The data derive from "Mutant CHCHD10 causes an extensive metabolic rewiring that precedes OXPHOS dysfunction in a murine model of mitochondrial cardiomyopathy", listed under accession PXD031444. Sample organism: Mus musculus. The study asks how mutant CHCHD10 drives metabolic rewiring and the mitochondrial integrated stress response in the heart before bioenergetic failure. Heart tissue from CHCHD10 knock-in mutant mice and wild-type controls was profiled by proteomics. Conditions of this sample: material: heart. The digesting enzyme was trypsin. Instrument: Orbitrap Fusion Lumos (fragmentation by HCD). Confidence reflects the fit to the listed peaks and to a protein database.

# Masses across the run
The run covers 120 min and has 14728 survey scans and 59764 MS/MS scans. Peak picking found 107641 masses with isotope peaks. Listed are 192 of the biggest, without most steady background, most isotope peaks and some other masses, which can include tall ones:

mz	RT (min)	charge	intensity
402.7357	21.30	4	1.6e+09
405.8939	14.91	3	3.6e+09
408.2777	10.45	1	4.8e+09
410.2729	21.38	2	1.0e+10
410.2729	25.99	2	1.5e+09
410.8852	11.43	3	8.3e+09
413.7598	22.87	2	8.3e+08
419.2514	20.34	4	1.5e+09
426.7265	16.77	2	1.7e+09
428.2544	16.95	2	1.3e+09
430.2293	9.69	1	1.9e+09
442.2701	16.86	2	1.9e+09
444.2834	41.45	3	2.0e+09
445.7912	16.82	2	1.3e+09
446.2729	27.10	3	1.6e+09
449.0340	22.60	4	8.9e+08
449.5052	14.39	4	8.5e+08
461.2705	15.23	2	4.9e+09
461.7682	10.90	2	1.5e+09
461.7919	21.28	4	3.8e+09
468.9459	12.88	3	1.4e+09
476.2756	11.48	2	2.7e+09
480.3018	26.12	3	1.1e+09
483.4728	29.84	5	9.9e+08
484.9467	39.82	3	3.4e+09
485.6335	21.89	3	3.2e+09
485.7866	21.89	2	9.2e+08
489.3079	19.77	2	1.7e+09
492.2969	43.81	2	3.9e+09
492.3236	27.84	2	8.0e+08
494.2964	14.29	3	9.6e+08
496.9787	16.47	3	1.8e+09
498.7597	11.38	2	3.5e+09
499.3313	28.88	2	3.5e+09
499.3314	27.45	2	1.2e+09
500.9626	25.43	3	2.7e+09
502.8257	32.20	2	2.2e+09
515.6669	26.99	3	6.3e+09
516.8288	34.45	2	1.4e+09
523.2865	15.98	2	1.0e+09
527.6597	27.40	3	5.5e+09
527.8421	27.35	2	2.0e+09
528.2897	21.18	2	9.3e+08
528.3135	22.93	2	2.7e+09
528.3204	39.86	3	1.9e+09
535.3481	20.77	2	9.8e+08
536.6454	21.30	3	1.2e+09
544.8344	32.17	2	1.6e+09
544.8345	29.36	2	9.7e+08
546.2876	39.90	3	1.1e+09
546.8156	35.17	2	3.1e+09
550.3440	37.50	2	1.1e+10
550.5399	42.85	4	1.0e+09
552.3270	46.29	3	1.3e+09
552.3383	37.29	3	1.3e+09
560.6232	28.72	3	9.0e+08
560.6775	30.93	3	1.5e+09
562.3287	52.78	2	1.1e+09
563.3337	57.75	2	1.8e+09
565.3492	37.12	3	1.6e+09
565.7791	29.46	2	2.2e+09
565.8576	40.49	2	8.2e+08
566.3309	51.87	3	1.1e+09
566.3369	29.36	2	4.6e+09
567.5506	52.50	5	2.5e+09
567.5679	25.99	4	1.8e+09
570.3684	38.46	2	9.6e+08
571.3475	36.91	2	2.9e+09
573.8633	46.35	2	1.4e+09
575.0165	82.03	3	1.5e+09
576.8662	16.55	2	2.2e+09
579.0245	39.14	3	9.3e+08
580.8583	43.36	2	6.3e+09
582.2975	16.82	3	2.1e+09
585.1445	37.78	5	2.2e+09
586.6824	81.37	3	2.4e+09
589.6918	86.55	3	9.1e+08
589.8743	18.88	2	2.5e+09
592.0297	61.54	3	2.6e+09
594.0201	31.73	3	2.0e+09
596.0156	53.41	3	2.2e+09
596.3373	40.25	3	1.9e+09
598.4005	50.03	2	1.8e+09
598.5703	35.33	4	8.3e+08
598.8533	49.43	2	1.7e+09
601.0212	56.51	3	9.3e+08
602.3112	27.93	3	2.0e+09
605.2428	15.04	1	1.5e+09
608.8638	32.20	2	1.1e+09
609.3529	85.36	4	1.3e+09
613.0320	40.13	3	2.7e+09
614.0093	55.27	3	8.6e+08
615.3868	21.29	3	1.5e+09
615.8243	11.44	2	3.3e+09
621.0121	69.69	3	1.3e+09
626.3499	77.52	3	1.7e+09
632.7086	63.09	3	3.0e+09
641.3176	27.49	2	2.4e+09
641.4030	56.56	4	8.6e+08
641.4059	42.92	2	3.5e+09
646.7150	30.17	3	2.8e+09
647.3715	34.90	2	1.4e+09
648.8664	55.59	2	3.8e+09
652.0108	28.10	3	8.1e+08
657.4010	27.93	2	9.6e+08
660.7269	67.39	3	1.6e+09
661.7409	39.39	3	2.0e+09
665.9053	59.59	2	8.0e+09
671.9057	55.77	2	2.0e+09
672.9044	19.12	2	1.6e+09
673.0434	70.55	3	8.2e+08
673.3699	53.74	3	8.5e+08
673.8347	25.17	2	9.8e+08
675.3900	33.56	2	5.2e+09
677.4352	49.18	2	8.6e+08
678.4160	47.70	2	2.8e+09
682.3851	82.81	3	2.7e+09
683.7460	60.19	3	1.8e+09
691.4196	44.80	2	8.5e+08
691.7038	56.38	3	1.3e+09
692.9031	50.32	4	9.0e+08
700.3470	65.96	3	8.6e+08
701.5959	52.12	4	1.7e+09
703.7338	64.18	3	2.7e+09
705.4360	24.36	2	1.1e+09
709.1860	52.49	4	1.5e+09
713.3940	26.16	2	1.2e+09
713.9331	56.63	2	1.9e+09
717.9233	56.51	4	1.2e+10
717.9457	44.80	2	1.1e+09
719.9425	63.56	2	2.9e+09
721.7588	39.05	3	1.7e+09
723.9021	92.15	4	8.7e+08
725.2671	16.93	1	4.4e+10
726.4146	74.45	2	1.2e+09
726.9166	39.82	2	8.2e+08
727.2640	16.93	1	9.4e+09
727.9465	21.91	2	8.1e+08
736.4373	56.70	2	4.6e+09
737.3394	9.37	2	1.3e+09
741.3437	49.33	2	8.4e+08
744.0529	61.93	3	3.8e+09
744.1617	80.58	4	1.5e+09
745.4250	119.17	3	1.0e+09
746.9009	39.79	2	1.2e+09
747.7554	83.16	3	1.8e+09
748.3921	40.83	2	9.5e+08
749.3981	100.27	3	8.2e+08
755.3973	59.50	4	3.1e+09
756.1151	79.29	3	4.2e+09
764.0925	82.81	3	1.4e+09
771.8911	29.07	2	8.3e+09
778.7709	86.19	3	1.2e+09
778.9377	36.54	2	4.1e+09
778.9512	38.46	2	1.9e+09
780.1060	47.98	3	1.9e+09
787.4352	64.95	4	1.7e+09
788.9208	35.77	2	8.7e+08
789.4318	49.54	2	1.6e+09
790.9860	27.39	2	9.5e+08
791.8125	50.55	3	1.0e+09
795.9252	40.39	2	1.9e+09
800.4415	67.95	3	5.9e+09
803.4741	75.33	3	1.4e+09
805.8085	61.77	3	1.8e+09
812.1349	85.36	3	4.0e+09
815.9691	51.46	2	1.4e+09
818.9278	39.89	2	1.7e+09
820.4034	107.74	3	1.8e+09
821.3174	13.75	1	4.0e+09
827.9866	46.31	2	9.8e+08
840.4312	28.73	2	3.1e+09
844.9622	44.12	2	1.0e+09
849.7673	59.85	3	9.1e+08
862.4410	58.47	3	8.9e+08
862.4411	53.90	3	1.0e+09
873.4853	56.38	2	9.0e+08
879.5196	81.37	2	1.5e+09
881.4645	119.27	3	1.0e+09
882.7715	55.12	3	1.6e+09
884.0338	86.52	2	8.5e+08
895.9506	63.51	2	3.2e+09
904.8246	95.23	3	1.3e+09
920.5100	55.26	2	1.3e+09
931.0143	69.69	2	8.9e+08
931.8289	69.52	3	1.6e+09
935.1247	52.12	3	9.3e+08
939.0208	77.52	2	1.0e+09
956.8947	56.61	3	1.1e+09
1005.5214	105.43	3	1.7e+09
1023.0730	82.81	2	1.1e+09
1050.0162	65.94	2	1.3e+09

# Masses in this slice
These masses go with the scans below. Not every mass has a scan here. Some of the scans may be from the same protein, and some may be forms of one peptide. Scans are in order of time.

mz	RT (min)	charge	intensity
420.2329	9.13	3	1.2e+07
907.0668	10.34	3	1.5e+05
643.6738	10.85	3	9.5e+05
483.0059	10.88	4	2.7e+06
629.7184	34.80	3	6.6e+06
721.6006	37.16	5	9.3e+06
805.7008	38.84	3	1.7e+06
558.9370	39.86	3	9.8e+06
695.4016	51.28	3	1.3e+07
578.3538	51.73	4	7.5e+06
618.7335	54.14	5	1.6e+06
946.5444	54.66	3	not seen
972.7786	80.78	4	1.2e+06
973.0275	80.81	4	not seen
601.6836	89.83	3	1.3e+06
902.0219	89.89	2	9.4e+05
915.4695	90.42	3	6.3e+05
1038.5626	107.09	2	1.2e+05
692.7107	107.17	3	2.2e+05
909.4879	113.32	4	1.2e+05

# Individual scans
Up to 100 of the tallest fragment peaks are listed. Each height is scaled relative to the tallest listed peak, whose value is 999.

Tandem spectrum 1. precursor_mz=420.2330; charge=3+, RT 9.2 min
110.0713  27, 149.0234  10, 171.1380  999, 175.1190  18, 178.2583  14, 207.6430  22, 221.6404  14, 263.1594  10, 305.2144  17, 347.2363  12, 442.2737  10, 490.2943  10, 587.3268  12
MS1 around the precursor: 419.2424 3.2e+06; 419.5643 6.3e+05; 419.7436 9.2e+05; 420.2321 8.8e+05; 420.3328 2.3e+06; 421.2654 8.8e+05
Rank 1: (+304.21)-HTEAAAAQR (prob. 0.90)
Labelled peaks: 110.0713 immonium H, 175.1190 y1, 221.6404 b1++, 263.1594 b2-H2O++, 305.2144 cleaved tag, 442.2737 b1, 587.3268 y6

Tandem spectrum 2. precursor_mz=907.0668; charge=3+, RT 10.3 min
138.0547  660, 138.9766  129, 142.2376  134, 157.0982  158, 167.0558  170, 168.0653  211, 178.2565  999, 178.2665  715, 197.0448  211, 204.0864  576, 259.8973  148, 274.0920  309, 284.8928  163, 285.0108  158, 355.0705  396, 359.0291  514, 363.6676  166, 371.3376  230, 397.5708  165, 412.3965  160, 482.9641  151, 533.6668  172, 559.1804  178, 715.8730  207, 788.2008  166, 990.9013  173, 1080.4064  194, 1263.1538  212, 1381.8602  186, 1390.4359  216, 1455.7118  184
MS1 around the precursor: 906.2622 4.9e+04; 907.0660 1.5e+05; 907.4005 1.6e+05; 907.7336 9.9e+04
Rank 1: none found

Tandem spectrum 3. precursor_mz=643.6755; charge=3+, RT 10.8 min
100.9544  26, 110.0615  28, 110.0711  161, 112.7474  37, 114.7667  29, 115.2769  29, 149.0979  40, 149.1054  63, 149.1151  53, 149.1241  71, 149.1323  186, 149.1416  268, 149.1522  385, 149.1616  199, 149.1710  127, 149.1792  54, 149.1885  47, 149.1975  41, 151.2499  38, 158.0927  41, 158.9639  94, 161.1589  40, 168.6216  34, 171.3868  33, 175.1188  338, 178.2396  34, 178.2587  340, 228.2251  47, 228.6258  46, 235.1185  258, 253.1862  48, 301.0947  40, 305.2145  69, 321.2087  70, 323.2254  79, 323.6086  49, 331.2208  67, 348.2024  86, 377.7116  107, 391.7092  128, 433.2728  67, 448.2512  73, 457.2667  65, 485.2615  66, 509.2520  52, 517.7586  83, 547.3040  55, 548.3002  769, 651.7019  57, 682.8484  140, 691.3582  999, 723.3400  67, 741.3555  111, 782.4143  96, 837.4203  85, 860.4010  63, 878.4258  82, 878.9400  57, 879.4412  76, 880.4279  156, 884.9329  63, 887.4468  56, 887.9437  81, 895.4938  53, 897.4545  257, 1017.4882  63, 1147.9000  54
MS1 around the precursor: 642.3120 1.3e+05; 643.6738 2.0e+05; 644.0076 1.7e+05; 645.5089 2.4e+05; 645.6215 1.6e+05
Rank 1: (+304.21)-QDPHLHPENPERR (prob. 0.99)
Labelled peaks: 110.0711 immonium H, 158.0927 y1-NH3, 175.1188 y1, 235.1185 internal PH, 305.2145 cleaved tag, 331.2208 y2, 348.2024 internal PHL, 391.7092 b4++, 433.2728 b1, 448.2512 b5++, 485.2615 internal PHLH, 509.2520 y8-NH3++, 517.7586 y8++, 548.3002 b2, 682.8484 y11-NH3++, 691.3582 y11++, 723.3400 internal PENPER, 782.4143 b4, 879.4412 y7-H2O, 880.4279 y7-NH3, 895.4938 b5, 897.4545 y7, 1017.4882 y8-NH3

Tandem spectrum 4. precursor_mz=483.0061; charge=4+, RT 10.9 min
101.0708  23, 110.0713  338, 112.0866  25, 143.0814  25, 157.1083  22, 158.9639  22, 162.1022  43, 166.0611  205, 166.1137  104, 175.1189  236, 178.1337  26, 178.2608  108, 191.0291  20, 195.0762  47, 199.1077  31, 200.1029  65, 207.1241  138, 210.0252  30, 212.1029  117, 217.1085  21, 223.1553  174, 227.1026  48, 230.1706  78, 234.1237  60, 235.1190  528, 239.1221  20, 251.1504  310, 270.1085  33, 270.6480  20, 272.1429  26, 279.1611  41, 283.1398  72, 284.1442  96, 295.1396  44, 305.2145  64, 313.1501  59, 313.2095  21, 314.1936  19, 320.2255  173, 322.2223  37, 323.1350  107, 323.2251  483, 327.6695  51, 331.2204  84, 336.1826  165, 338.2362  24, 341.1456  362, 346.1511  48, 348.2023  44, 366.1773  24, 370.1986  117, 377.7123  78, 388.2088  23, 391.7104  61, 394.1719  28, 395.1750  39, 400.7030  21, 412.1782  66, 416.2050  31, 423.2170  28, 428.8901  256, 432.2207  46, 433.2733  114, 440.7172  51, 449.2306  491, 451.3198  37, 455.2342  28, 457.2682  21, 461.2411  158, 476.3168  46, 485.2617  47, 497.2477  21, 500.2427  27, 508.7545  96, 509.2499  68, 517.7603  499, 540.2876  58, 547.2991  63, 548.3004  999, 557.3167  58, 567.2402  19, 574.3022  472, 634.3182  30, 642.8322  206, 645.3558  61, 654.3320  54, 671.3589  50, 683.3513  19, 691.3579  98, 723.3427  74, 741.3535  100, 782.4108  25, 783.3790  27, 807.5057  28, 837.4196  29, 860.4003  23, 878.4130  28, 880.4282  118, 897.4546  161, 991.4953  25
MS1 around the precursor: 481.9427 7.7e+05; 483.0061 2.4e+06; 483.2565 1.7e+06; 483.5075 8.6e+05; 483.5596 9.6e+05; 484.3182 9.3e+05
The same neutral mass as scan 3, at another charge and at about the same time. The peaks in common include scan 3's b2, b4, b4++, y1, y2, y7, y8++ and y11++.
Rank 1: (+304.21)-QDPHLHPENPERR (prob. 0.99)
Labelled peaks: 101.0708 immonium Q, 110.0713 immonium H, 112.0866 immonium R-NH3, 157.1083 y1-H2O, 166.1137 y2++, 175.1189 y1, 199.1077 internal PE-CO, 207.1241 internal PH-CO, 212.1029 internal NP, 223.1553 internal HL-CO, 227.1026 internal PE, 235.1190 internal PH, 251.1504 internal HL, 270.6480 y4-NH3++, 279.1611 y4++, 305.2145 cleaved tag, 313.2095 y2-H2O, 314.1936 y2-NH3, 323.1350 internal PEN-H2O, 327.6695 y5-NH3++, 331.2204 y2, 336.1826 y5++, 341.1456 internal PEN, 348.2023 internal PHL, 388.2088 internal HLH, 391.7104 b4++, 400.7030 y6++, 428.8901 y10+++, 433.2733 b1, 440.7172 y7-NH3++, 449.2306 y7++, 461.2411 y11+++, 485.2617 internal PHLH, 497.2477 internal NPER, 508.7545 y8-H2O++, 509.2499 y8-NH3++, 517.7603 y8++, 540.2876 y4-NH3, 548.3004 b2, 557.3167 y4, 567.2402 internal PENPE, 574.3022 y9++, 634.3182 y10-NH3++, 642.8322 y10++, 645.3558 b3, 654.3320 y5-NH3, 671.3589 y5, 691.3579 y11++, 723.3427 internal PENPER, 782.4108 b4, 783.3790 y6-NH3, 880.4282 y7-NH3, 897.4546 y7

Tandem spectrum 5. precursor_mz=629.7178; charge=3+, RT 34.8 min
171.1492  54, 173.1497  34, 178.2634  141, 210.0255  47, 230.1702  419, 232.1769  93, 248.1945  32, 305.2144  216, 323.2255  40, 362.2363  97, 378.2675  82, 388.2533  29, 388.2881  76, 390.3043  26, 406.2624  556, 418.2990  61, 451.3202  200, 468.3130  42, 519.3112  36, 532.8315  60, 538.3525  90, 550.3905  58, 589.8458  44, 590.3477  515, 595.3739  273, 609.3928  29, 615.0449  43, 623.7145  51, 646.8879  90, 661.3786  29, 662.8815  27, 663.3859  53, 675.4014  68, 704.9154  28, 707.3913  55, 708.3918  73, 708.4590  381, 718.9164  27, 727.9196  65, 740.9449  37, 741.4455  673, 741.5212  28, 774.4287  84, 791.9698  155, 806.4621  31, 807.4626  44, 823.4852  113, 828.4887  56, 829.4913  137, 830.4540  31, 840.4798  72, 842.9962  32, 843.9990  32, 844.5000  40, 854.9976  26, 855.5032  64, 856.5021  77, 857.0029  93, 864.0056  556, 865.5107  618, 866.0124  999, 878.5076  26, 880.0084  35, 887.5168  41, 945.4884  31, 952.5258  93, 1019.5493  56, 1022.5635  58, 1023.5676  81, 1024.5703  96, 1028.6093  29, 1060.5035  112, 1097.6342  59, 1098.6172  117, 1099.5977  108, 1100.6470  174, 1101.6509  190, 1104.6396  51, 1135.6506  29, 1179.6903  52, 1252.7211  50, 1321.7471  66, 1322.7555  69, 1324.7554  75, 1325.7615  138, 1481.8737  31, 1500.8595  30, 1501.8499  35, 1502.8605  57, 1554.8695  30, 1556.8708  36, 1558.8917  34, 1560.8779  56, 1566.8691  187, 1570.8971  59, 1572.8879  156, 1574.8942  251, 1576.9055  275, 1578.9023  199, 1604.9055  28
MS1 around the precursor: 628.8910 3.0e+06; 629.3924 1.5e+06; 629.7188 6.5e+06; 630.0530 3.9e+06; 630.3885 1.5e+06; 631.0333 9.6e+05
Rank 1: (+304.21)-TPK(+304.21)EDLGSK(+304.21) (prob. 0.99)
Labelled peaks: 305.2144 cleaved tag, 378.2675 a1, 406.2624 b1, 451.3202 y1, 468.3130 b3++, 532.8315 b4++, 538.3525 y2, 590.3477 b5++, 595.3739 y3, 623.7145 p-H2O+++, 646.8879 b6++, 675.4014 b7++, 708.4590 y4, 718.9164 b8++, 741.4455 y8++, 774.4287 internal PK(+304.21)ED, 806.4621 y5-NH3, 823.4852 y5, 887.5168 internal PK(+304.21)EDL, 952.5258 y6, 1179.6903 b5, 1481.8737 y8

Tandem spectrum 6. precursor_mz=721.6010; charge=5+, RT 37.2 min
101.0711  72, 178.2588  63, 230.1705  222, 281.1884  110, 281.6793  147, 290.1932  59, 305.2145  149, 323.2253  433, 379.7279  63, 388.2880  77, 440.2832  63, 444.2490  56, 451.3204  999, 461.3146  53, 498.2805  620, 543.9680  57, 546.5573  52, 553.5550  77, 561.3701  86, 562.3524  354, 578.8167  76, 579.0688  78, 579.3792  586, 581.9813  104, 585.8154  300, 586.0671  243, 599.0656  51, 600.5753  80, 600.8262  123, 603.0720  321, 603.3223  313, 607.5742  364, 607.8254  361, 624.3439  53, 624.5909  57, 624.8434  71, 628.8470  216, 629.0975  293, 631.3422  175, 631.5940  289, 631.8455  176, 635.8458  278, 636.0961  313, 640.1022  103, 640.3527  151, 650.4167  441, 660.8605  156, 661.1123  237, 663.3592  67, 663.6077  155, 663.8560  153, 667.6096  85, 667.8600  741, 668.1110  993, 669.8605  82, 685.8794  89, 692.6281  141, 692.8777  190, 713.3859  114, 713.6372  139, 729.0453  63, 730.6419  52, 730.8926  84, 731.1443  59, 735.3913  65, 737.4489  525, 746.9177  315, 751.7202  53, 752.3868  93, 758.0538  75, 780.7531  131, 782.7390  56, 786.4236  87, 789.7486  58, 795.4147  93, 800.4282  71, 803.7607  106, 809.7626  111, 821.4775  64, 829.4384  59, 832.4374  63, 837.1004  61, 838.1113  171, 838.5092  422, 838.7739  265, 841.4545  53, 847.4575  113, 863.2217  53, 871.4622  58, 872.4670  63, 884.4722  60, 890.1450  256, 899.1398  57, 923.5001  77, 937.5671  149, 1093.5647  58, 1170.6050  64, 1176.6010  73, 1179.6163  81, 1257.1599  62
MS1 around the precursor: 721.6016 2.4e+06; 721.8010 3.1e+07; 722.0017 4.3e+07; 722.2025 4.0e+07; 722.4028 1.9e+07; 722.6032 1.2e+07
Rank 1: unknown

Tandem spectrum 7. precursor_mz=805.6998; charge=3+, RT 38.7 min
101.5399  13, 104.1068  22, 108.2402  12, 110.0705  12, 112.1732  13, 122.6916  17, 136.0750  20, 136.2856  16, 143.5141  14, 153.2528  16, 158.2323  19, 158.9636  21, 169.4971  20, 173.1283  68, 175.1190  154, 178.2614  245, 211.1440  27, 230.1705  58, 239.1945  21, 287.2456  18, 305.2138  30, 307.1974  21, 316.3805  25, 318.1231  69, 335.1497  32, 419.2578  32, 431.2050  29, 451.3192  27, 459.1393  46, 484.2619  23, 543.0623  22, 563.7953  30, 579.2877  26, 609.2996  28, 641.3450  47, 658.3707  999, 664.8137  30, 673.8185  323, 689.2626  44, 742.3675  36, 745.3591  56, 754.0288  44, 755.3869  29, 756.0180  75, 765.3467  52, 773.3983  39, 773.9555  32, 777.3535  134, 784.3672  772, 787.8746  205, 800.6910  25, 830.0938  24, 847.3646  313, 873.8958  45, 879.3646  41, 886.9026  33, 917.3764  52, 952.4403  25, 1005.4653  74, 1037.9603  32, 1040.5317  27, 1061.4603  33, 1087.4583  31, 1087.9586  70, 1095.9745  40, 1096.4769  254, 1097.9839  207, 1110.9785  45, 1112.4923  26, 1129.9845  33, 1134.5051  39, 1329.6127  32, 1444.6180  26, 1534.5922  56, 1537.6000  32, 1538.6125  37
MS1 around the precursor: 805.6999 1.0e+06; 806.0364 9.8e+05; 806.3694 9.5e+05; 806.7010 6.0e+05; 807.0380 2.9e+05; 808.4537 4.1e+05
Rank 1: no reliable match

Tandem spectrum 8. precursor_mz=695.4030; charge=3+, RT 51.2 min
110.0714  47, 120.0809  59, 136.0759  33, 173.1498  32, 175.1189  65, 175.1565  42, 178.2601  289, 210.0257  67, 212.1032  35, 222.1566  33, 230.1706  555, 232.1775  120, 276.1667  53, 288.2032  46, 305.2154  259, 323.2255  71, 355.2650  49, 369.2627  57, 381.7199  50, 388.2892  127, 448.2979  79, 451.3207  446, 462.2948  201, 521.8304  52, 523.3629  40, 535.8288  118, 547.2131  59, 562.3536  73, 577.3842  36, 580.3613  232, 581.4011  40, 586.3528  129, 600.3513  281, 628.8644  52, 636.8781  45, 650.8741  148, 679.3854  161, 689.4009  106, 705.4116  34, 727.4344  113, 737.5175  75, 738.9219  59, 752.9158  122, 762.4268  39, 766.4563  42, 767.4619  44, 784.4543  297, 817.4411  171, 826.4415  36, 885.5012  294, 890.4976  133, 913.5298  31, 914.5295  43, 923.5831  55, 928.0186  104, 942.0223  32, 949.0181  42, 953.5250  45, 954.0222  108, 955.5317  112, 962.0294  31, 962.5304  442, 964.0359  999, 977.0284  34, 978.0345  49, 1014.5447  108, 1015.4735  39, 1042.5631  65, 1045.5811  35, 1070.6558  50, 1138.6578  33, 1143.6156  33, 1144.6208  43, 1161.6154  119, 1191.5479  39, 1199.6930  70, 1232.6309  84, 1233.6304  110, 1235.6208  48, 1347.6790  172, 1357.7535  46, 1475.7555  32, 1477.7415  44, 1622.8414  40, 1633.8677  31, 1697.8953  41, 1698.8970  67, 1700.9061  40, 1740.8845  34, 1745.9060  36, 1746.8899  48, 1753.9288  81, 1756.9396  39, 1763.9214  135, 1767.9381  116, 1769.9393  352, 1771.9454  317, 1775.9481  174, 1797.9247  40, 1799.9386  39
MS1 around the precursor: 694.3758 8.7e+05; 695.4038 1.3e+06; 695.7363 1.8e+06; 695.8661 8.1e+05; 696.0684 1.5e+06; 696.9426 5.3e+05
Rank 1: (+304.21)-K(+304.21)GEFETGFEK(+304.21) (prob. 0.99)
Labelled peaks: 120.0809 immonium F, 305.2154 cleaved tag, 369.2627 b1++, 451.3207 y1, 462.2948 b3++, 535.8288 b4++, 562.3536 y2-H2O, 580.3613 y2, 600.3513 b5++, 650.8741 b6++, 679.3854 b7++, 689.4009 p-H2O+++, 727.4344 y3, 737.5175 b1, 752.9158 b8++, 784.4543 y4, 817.4411 b9++, 885.5012 y5, 923.5831 b3, 1014.5447 y6, 1070.6558 b4, 1161.6154 y7, 1199.6930 b5, 1347.6790 y9, 1357.7535 b7, 1633.8677 b9

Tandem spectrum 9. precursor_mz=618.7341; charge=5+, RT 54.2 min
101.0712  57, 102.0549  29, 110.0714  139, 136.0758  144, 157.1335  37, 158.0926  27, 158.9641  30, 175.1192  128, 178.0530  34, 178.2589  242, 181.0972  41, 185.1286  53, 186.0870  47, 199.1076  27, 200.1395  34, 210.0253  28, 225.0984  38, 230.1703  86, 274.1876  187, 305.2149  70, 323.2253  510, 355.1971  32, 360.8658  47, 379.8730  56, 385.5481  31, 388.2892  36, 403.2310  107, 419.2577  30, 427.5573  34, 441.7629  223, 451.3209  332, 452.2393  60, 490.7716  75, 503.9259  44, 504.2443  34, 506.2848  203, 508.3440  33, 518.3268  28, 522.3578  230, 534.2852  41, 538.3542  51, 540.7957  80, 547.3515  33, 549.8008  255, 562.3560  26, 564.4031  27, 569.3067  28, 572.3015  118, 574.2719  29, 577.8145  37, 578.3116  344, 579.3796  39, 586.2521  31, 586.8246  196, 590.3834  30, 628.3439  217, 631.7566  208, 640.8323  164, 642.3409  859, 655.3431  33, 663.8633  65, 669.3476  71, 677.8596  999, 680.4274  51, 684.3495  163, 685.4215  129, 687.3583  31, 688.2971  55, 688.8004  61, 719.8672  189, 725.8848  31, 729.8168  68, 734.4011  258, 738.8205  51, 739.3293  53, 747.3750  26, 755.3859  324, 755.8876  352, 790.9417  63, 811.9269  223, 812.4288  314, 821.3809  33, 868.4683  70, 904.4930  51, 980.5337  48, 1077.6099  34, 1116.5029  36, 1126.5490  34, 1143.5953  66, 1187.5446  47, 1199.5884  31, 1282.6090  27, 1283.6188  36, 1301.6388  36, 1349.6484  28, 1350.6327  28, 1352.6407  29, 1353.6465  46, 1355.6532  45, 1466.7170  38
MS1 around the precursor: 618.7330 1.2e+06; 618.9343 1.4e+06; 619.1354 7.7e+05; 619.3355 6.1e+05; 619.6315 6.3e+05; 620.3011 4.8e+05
Rank 1: (+304.21)-GVGMGMTVPVSFALFPNEDGSLQK(+304.21) (prob. 0.35); else (+304.21)-YC(+57.02)ATVRVQQHRQEIIQDLAAMVR (prob. 0.10); else none of these (prob. 0.55)
Labelled peaks for the first candidate: 101.0712 immonium Q, 102.0549 immonium E, 305.2149 cleaved tag, 451.3209 y1, 518.3268 b3, 540.7957 y7++, 562.3560 y2-NH3, 579.3796 y2

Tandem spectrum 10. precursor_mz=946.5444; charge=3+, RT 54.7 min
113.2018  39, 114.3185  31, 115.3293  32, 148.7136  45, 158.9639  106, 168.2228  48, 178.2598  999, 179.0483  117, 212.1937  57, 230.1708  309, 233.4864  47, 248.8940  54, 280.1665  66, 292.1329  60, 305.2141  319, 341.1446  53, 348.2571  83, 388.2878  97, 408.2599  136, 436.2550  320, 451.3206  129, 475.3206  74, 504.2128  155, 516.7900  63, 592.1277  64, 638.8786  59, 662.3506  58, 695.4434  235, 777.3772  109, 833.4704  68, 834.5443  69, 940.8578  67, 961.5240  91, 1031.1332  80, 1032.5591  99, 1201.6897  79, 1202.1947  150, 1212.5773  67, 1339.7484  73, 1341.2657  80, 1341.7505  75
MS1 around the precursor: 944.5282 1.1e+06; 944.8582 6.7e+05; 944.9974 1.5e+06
Rank 1: (+304.21)-MPEDGLSEDK(+304.21)K(+304.21)PFK(+304.21) (prob. 0.65); else none of these (prob. 0.35)
Labelled peaks: 305.2141 cleaved tag, 408.2599 a1, 436.2550 b1, 451.3206 y1, 662.3506 b3, 695.4434 y3, 777.3772 b4, 1031.1332 y10++, 1201.6897 y13++, 1202.1947 y13++ M+1

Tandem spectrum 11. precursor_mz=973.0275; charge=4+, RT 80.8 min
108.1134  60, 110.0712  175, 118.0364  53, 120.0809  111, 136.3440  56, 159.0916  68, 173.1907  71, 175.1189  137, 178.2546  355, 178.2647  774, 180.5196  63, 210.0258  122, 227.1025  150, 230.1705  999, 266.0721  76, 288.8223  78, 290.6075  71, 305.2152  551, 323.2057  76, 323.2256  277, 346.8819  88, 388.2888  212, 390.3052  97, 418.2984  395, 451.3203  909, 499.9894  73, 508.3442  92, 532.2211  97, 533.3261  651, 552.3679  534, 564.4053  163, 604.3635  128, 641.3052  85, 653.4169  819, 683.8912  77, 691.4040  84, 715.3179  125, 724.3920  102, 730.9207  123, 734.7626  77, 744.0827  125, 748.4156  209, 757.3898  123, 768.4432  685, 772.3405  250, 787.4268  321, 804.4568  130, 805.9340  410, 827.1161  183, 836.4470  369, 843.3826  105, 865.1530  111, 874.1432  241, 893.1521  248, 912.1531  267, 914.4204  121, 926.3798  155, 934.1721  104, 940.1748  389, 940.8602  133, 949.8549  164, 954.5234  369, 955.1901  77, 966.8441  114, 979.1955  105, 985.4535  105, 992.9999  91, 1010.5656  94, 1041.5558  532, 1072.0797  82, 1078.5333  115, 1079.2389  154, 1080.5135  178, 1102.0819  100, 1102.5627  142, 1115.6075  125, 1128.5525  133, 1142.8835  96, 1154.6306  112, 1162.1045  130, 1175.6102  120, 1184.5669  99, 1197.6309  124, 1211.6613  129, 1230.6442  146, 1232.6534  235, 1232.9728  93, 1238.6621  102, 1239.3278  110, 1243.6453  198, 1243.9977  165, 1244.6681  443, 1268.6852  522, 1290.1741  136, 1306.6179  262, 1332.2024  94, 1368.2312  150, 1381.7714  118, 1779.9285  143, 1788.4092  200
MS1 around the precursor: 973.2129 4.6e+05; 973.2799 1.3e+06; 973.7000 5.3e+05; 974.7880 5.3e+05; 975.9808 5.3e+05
Rank 1: (+304.21)-IDASK(+304.21)NEEDEGK(+304.21)MFIGGLSWDTTK(+304.21) with an M+1 precursor (prob. 0.98)
Labelled peaks: 120.0809 immonium F, 159.0916 immonium W, 305.2152 cleaved tag, 390.3052 a1, 418.2984 b1, 451.3203 y1, 533.3261 b2, 552.3679 y2, 604.3635 b3, 653.4169 y3, 683.8912 b7++, 691.4040 b4, 748.4156 b8++, 768.4432 y4, 787.4268 b13+++, 805.9340 b9++, 836.4470 b14+++, 874.1432 b15+++, 893.1521 b16+++, 912.1531 b17+++, 949.8549 b18+++, 954.5234 y5, 1041.5558 y6, 1079.2389 b21+++, 1154.6306 y7, 1211.6613 y8, 1268.6852 y9, 1381.7714 y10

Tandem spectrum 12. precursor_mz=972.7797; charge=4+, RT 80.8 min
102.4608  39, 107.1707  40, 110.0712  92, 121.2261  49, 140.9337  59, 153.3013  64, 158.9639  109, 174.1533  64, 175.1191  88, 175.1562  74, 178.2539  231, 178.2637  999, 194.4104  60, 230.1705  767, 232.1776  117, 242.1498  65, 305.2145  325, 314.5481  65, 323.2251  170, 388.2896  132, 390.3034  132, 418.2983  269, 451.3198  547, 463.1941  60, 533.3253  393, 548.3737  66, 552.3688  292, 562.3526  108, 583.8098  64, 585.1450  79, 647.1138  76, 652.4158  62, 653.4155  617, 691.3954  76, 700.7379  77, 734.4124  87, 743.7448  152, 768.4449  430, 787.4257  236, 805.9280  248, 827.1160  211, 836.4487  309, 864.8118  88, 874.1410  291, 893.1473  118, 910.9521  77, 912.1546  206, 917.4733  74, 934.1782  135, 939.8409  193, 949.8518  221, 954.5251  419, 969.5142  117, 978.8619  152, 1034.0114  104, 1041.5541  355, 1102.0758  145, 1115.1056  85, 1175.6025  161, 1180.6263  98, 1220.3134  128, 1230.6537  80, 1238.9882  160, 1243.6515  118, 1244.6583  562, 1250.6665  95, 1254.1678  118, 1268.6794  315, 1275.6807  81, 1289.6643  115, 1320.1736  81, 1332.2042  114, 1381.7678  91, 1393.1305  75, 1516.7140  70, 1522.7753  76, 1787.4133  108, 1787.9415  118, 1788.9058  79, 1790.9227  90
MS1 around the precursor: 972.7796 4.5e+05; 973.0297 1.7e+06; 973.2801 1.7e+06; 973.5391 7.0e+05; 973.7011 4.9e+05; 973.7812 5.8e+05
Rank 1: (+304.21)-IDASK(+304.21)NEEDEGK(+304.21)MFIGGLSWDTTK(+304.21) (prob. 0.99)
Labelled peaks: 305.2145 cleaved tag, 390.3034 a1, 418.2983 b1, 451.3198 y1, 533.3253 b2, 552.3688 y2, 562.3526 b5++, 653.4155 y3, 691.3954 b4, 743.7448 b12+++, 768.4449 y4, 787.4257 b13+++, 805.9280 b9++, 836.4487 b14+++, 874.1410 b15+++, 893.1473 b16+++, 912.1546 b17+++, 949.8518 b18+++, 954.5251 y5, 978.8619 b19+++, 1041.5541 y6, 1115.1056 b12++, 1180.6263 b13++, 1250.6665 y9-H2O, 1254.1678 b14++, 1268.6794 y9, 1381.7678 y10

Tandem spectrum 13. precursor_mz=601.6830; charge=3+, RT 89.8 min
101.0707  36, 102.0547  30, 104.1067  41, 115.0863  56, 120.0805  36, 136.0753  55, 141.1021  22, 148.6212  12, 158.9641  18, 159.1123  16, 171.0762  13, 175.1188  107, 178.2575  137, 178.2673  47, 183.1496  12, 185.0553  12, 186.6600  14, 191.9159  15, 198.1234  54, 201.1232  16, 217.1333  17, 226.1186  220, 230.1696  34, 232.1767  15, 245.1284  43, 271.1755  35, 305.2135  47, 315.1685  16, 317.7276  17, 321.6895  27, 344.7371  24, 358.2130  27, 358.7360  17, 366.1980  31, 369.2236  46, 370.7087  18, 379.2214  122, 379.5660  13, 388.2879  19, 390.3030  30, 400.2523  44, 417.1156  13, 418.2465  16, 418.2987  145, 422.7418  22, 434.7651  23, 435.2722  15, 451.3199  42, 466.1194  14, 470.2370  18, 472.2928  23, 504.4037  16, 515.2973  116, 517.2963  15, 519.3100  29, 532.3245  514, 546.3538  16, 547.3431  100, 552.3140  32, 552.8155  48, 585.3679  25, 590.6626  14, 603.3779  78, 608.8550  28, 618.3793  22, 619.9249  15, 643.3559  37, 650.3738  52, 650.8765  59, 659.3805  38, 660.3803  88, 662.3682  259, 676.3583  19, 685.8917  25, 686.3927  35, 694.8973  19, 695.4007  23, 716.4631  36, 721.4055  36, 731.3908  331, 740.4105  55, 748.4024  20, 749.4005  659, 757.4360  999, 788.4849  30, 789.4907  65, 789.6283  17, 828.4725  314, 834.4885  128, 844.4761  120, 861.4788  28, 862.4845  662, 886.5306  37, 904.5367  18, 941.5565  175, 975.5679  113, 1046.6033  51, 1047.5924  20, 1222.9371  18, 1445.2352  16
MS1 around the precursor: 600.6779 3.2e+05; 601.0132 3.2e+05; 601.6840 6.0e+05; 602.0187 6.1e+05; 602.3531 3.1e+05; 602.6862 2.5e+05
Rank 1: (+304.21)-LEDSLLAPQPFLR (prob. 0.99)
Labelled peaks: 101.0707 immonium Q, 102.0547 immonium E, 120.0805 immonium F, 175.1188 y1, 198.1234 internal PQ-CO, 201.1232 internal SL, 217.1333 internal PF-CO, 226.1186 internal PQ, 245.1284 internal PF, 271.1755 y2-NH3, 305.2135 cleaved tag, 358.2130 internal PFL, 370.7087 y6-NH3++, 379.2214 y6++, 390.3030 a1, 418.2465 y3-NH3, 418.2987 b1, 435.2722 y3, 470.2370 internal PQPF, 515.2973 y4-NH3, 519.3100 y9-NH3++, 532.3245 y4, 547.3431 b2, 643.3559 y5-NH3, 660.3803 y5, 662.3682 b3, 721.4055 a4, 731.3908 b4-H2O, 740.4105 y6-NH3, 749.4005 b4, 757.4360 y6, 828.4725 y7, 834.4885 a5, 844.4761 b5-H2O, 862.4845 b5, 941.5565 y8, 975.5679 b6, 1046.6033 b7

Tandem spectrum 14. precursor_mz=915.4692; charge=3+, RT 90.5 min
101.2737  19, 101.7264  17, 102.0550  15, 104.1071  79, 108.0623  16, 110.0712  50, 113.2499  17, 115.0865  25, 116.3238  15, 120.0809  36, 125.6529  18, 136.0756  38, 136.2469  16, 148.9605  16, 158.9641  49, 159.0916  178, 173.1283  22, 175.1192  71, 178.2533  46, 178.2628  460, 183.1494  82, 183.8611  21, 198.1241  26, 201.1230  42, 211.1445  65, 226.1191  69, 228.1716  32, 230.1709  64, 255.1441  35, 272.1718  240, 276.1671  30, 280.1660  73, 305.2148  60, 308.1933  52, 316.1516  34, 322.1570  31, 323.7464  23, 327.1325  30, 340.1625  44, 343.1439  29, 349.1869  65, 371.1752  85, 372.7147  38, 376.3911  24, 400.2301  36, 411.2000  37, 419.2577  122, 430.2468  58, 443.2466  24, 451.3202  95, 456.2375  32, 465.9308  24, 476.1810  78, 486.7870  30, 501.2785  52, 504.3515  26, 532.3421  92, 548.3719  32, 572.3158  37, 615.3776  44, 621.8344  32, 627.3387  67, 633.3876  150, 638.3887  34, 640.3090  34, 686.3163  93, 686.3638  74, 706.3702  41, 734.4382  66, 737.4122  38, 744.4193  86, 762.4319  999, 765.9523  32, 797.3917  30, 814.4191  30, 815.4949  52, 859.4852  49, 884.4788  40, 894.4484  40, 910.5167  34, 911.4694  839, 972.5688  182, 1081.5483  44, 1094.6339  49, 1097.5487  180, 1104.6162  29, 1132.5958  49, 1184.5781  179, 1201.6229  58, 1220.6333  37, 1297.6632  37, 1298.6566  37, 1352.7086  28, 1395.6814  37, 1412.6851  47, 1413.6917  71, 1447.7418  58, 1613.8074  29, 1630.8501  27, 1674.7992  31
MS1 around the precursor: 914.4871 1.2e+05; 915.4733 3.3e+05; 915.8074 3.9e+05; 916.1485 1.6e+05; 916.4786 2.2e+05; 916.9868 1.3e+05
Rank 1: (+304.21)-NITEPLC(+57.02)SLDISWPQNATQPR (prob. 0.99)
Labelled peaks: 102.0550 immonium E, 159.0916 immonium W, 173.1283 internal SL-CO, 175.1192 y1, 183.1494 internal PL-CO, 198.1241 internal PQ-CO, 201.1230 internal SL, 211.1445 internal PL, 226.1191 internal PQ, 255.1441 y2-NH3, 272.1718 y2, 305.2148 cleaved tag, 316.1516 internal SLD, 340.1625 internal PQN, 371.1752 internal PLC(+57.02), 400.2301 y3, 411.2000 internal PQNA, 419.2577 b1, 456.2375 y8++, 476.1810 internal C(+57.02)SLD, 501.2785 y4, 504.3515 a2, 532.3421 b2, 572.3158 y5, 615.3776 b3-H2O, 633.3876 b3, 640.3090 internal PQNATQ, 686.3163 internal PLC(+57.02)SLD, 686.3638 y6, 734.4382 a4, 744.4193 b4-H2O, 762.4319 b4, 797.3917 y7-NH3, 814.4191 y7, 859.4852 b5, 894.4484 y8-NH3, 911.4694 y8, 972.5688 b6, 1097.5487 y9, 1132.5958 b7, 1184.5781 y10, 1201.6229 b8-H2O, 1297.6632 y11, 1298.6566 y11 M+1, 1412.6851 y12, 1413.6917 y12 M+1, 1447.7418 b10

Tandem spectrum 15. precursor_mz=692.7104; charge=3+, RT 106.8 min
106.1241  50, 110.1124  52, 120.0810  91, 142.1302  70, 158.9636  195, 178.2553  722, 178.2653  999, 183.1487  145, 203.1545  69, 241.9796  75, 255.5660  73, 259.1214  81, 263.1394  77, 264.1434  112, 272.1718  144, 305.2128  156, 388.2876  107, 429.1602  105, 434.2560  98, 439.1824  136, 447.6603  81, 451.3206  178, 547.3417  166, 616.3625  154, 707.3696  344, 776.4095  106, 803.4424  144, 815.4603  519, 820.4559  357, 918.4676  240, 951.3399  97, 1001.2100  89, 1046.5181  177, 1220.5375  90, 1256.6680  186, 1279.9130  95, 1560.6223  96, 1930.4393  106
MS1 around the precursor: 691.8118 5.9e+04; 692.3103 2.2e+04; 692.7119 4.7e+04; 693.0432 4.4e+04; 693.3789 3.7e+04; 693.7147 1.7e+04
Rank 1: (+304.21)-ELC(+57.02)LPLQDAFEALPR (prob. 0.99)
Labelled peaks: 120.0810 immonium F, 272.1718 y2, 305.2128 cleaved tag, 434.2560 b1, 547.3417 b2, 707.3696 b3, 803.4424 y7, 820.4559 b4, 918.4676 y8, 1046.5181 y9, 1256.6680 y11

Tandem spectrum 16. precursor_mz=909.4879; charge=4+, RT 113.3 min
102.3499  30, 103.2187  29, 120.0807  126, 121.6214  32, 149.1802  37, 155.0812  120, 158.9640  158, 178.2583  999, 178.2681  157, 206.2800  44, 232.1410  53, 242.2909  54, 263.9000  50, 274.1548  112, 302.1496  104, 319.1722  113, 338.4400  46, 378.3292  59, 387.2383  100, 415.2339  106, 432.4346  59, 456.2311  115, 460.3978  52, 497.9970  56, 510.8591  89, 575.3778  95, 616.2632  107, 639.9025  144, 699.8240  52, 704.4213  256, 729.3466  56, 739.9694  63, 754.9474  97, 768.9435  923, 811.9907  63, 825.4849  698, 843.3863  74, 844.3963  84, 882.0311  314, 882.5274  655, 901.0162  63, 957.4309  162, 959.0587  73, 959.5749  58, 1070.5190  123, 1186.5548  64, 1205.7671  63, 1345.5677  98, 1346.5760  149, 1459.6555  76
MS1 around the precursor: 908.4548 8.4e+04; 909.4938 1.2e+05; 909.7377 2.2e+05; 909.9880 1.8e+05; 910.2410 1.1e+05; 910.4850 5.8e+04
Rank 1: (+304.21)-LK(+304.21)GIEEEEILPGFILC(+57.02)DLNNLC(+57.02)HSGR (prob. 0.99)
Labelled peaks: 120.0807 immonium F, 155.0812 internal PG, 232.1410 y2, 302.1496 y3-NH3, 319.1722 y3, 415.2339 internal LPGF, 456.2311 y4, 510.8591 b4++, 575.3778 b5++, 616.2632 y5, 639.9025 b6++, 704.4213 b7++, 729.3466 y6, 768.9435 b8++, 825.4849 b9++, 843.3863 y7, 882.0311 b10++, 882.5274 b10++ M+1, 957.4309 y8, 959.0587 b12++, 1070.5190 y9, 1345.5677 y11, 1346.5760 y11 M+1

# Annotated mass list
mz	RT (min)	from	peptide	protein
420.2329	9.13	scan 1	(+304.21)-HTEAAAAQR	Hnrnpd
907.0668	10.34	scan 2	no label	-
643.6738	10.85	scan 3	(+304.21)-QDPHLHPENPERR	Mrpl28
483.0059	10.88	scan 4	(+304.21)-QDPHLHPENPERR	Mrpl28
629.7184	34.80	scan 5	(+304.21)-TPK(+304.21)EDLGSK(+304.21)	Mrpl28
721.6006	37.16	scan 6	no label	-
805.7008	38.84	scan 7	no label	-
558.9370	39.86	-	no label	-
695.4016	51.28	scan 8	(+304.21)-K(+304.21)GEFETGFEK(+304.21)	Gspt1 (or a close relative)
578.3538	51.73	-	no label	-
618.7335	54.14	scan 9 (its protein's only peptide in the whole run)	(+304.21)-GVGMGMTVPVSFALFPNEDGSLQK(+304.21) (only a guess)	Hebp1, if the peptide is right (rests on one peptide)
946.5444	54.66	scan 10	(+304.21)-MPEDGLSEDK(+304.21)K(+304.21)PFK(+304.21) (uncertain)	Cald1, if the peptide is right
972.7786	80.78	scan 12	(+304.21)-IDASK(+304.21)NEEDEGK(+304.21)MFIGGLSWDTTK(+304.21)	a variant or close relative of Hnrnpd
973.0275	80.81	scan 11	(+304.21)-IDASK(+304.21)NEEDEGK(+304.21)MFIGGLSWDTTK(+304.21) with an M+1 precursor	a variant or close relative of Hnrnpd
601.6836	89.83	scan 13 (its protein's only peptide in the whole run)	(+304.21)-LEDSLLAPQPFLR	Lrg1 (rests on one peptide)
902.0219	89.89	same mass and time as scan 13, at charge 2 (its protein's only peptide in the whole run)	(+304.21)-LEDSLLAPQPFLR	Lrg1 (rests on one peptide)
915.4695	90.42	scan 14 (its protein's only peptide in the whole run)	(+304.21)-NITEPLC(+57.02)SLDISWPQNATQPR	Llgl1 (rests on one peptide)
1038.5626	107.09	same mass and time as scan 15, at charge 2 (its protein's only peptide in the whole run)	(+304.21)-ELC(+57.02)LPLQDAFEALPR	Cnst (rests on one peptide)
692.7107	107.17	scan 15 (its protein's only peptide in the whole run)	(+304.21)-ELC(+57.02)LPLQDAFEALPR	Cnst (rests on one peptide)
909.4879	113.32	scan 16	(+304.21)-LK(+304.21)GIEEEEILPGFILC(+57.02)DLNNLC(+57.02)HSGR	Gspt1

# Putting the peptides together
- Scans 1, 11 and 12: 2 peptides of Heterogeneous nuclear ribonucleoprotein D0 (Hnrnpd, Q60668) or of its close relatives.
- Scans 3, 4 and 5: 2 peptides of Large ribosomal subunit protein bL28m (Mrpl28, Q9D1B9). These scans cover residues 148-156 and 172-184 of its 257 residues.
- Scans 8 and 16: 2 peptides of Eukaryotic peptide chain release factor GTP-binding subunit ERF3A (Gspt1, Q8R050). These scans cover residues 324-333 and 503-528 of its 636 residues. 1 of the peptides could also come from a close relative.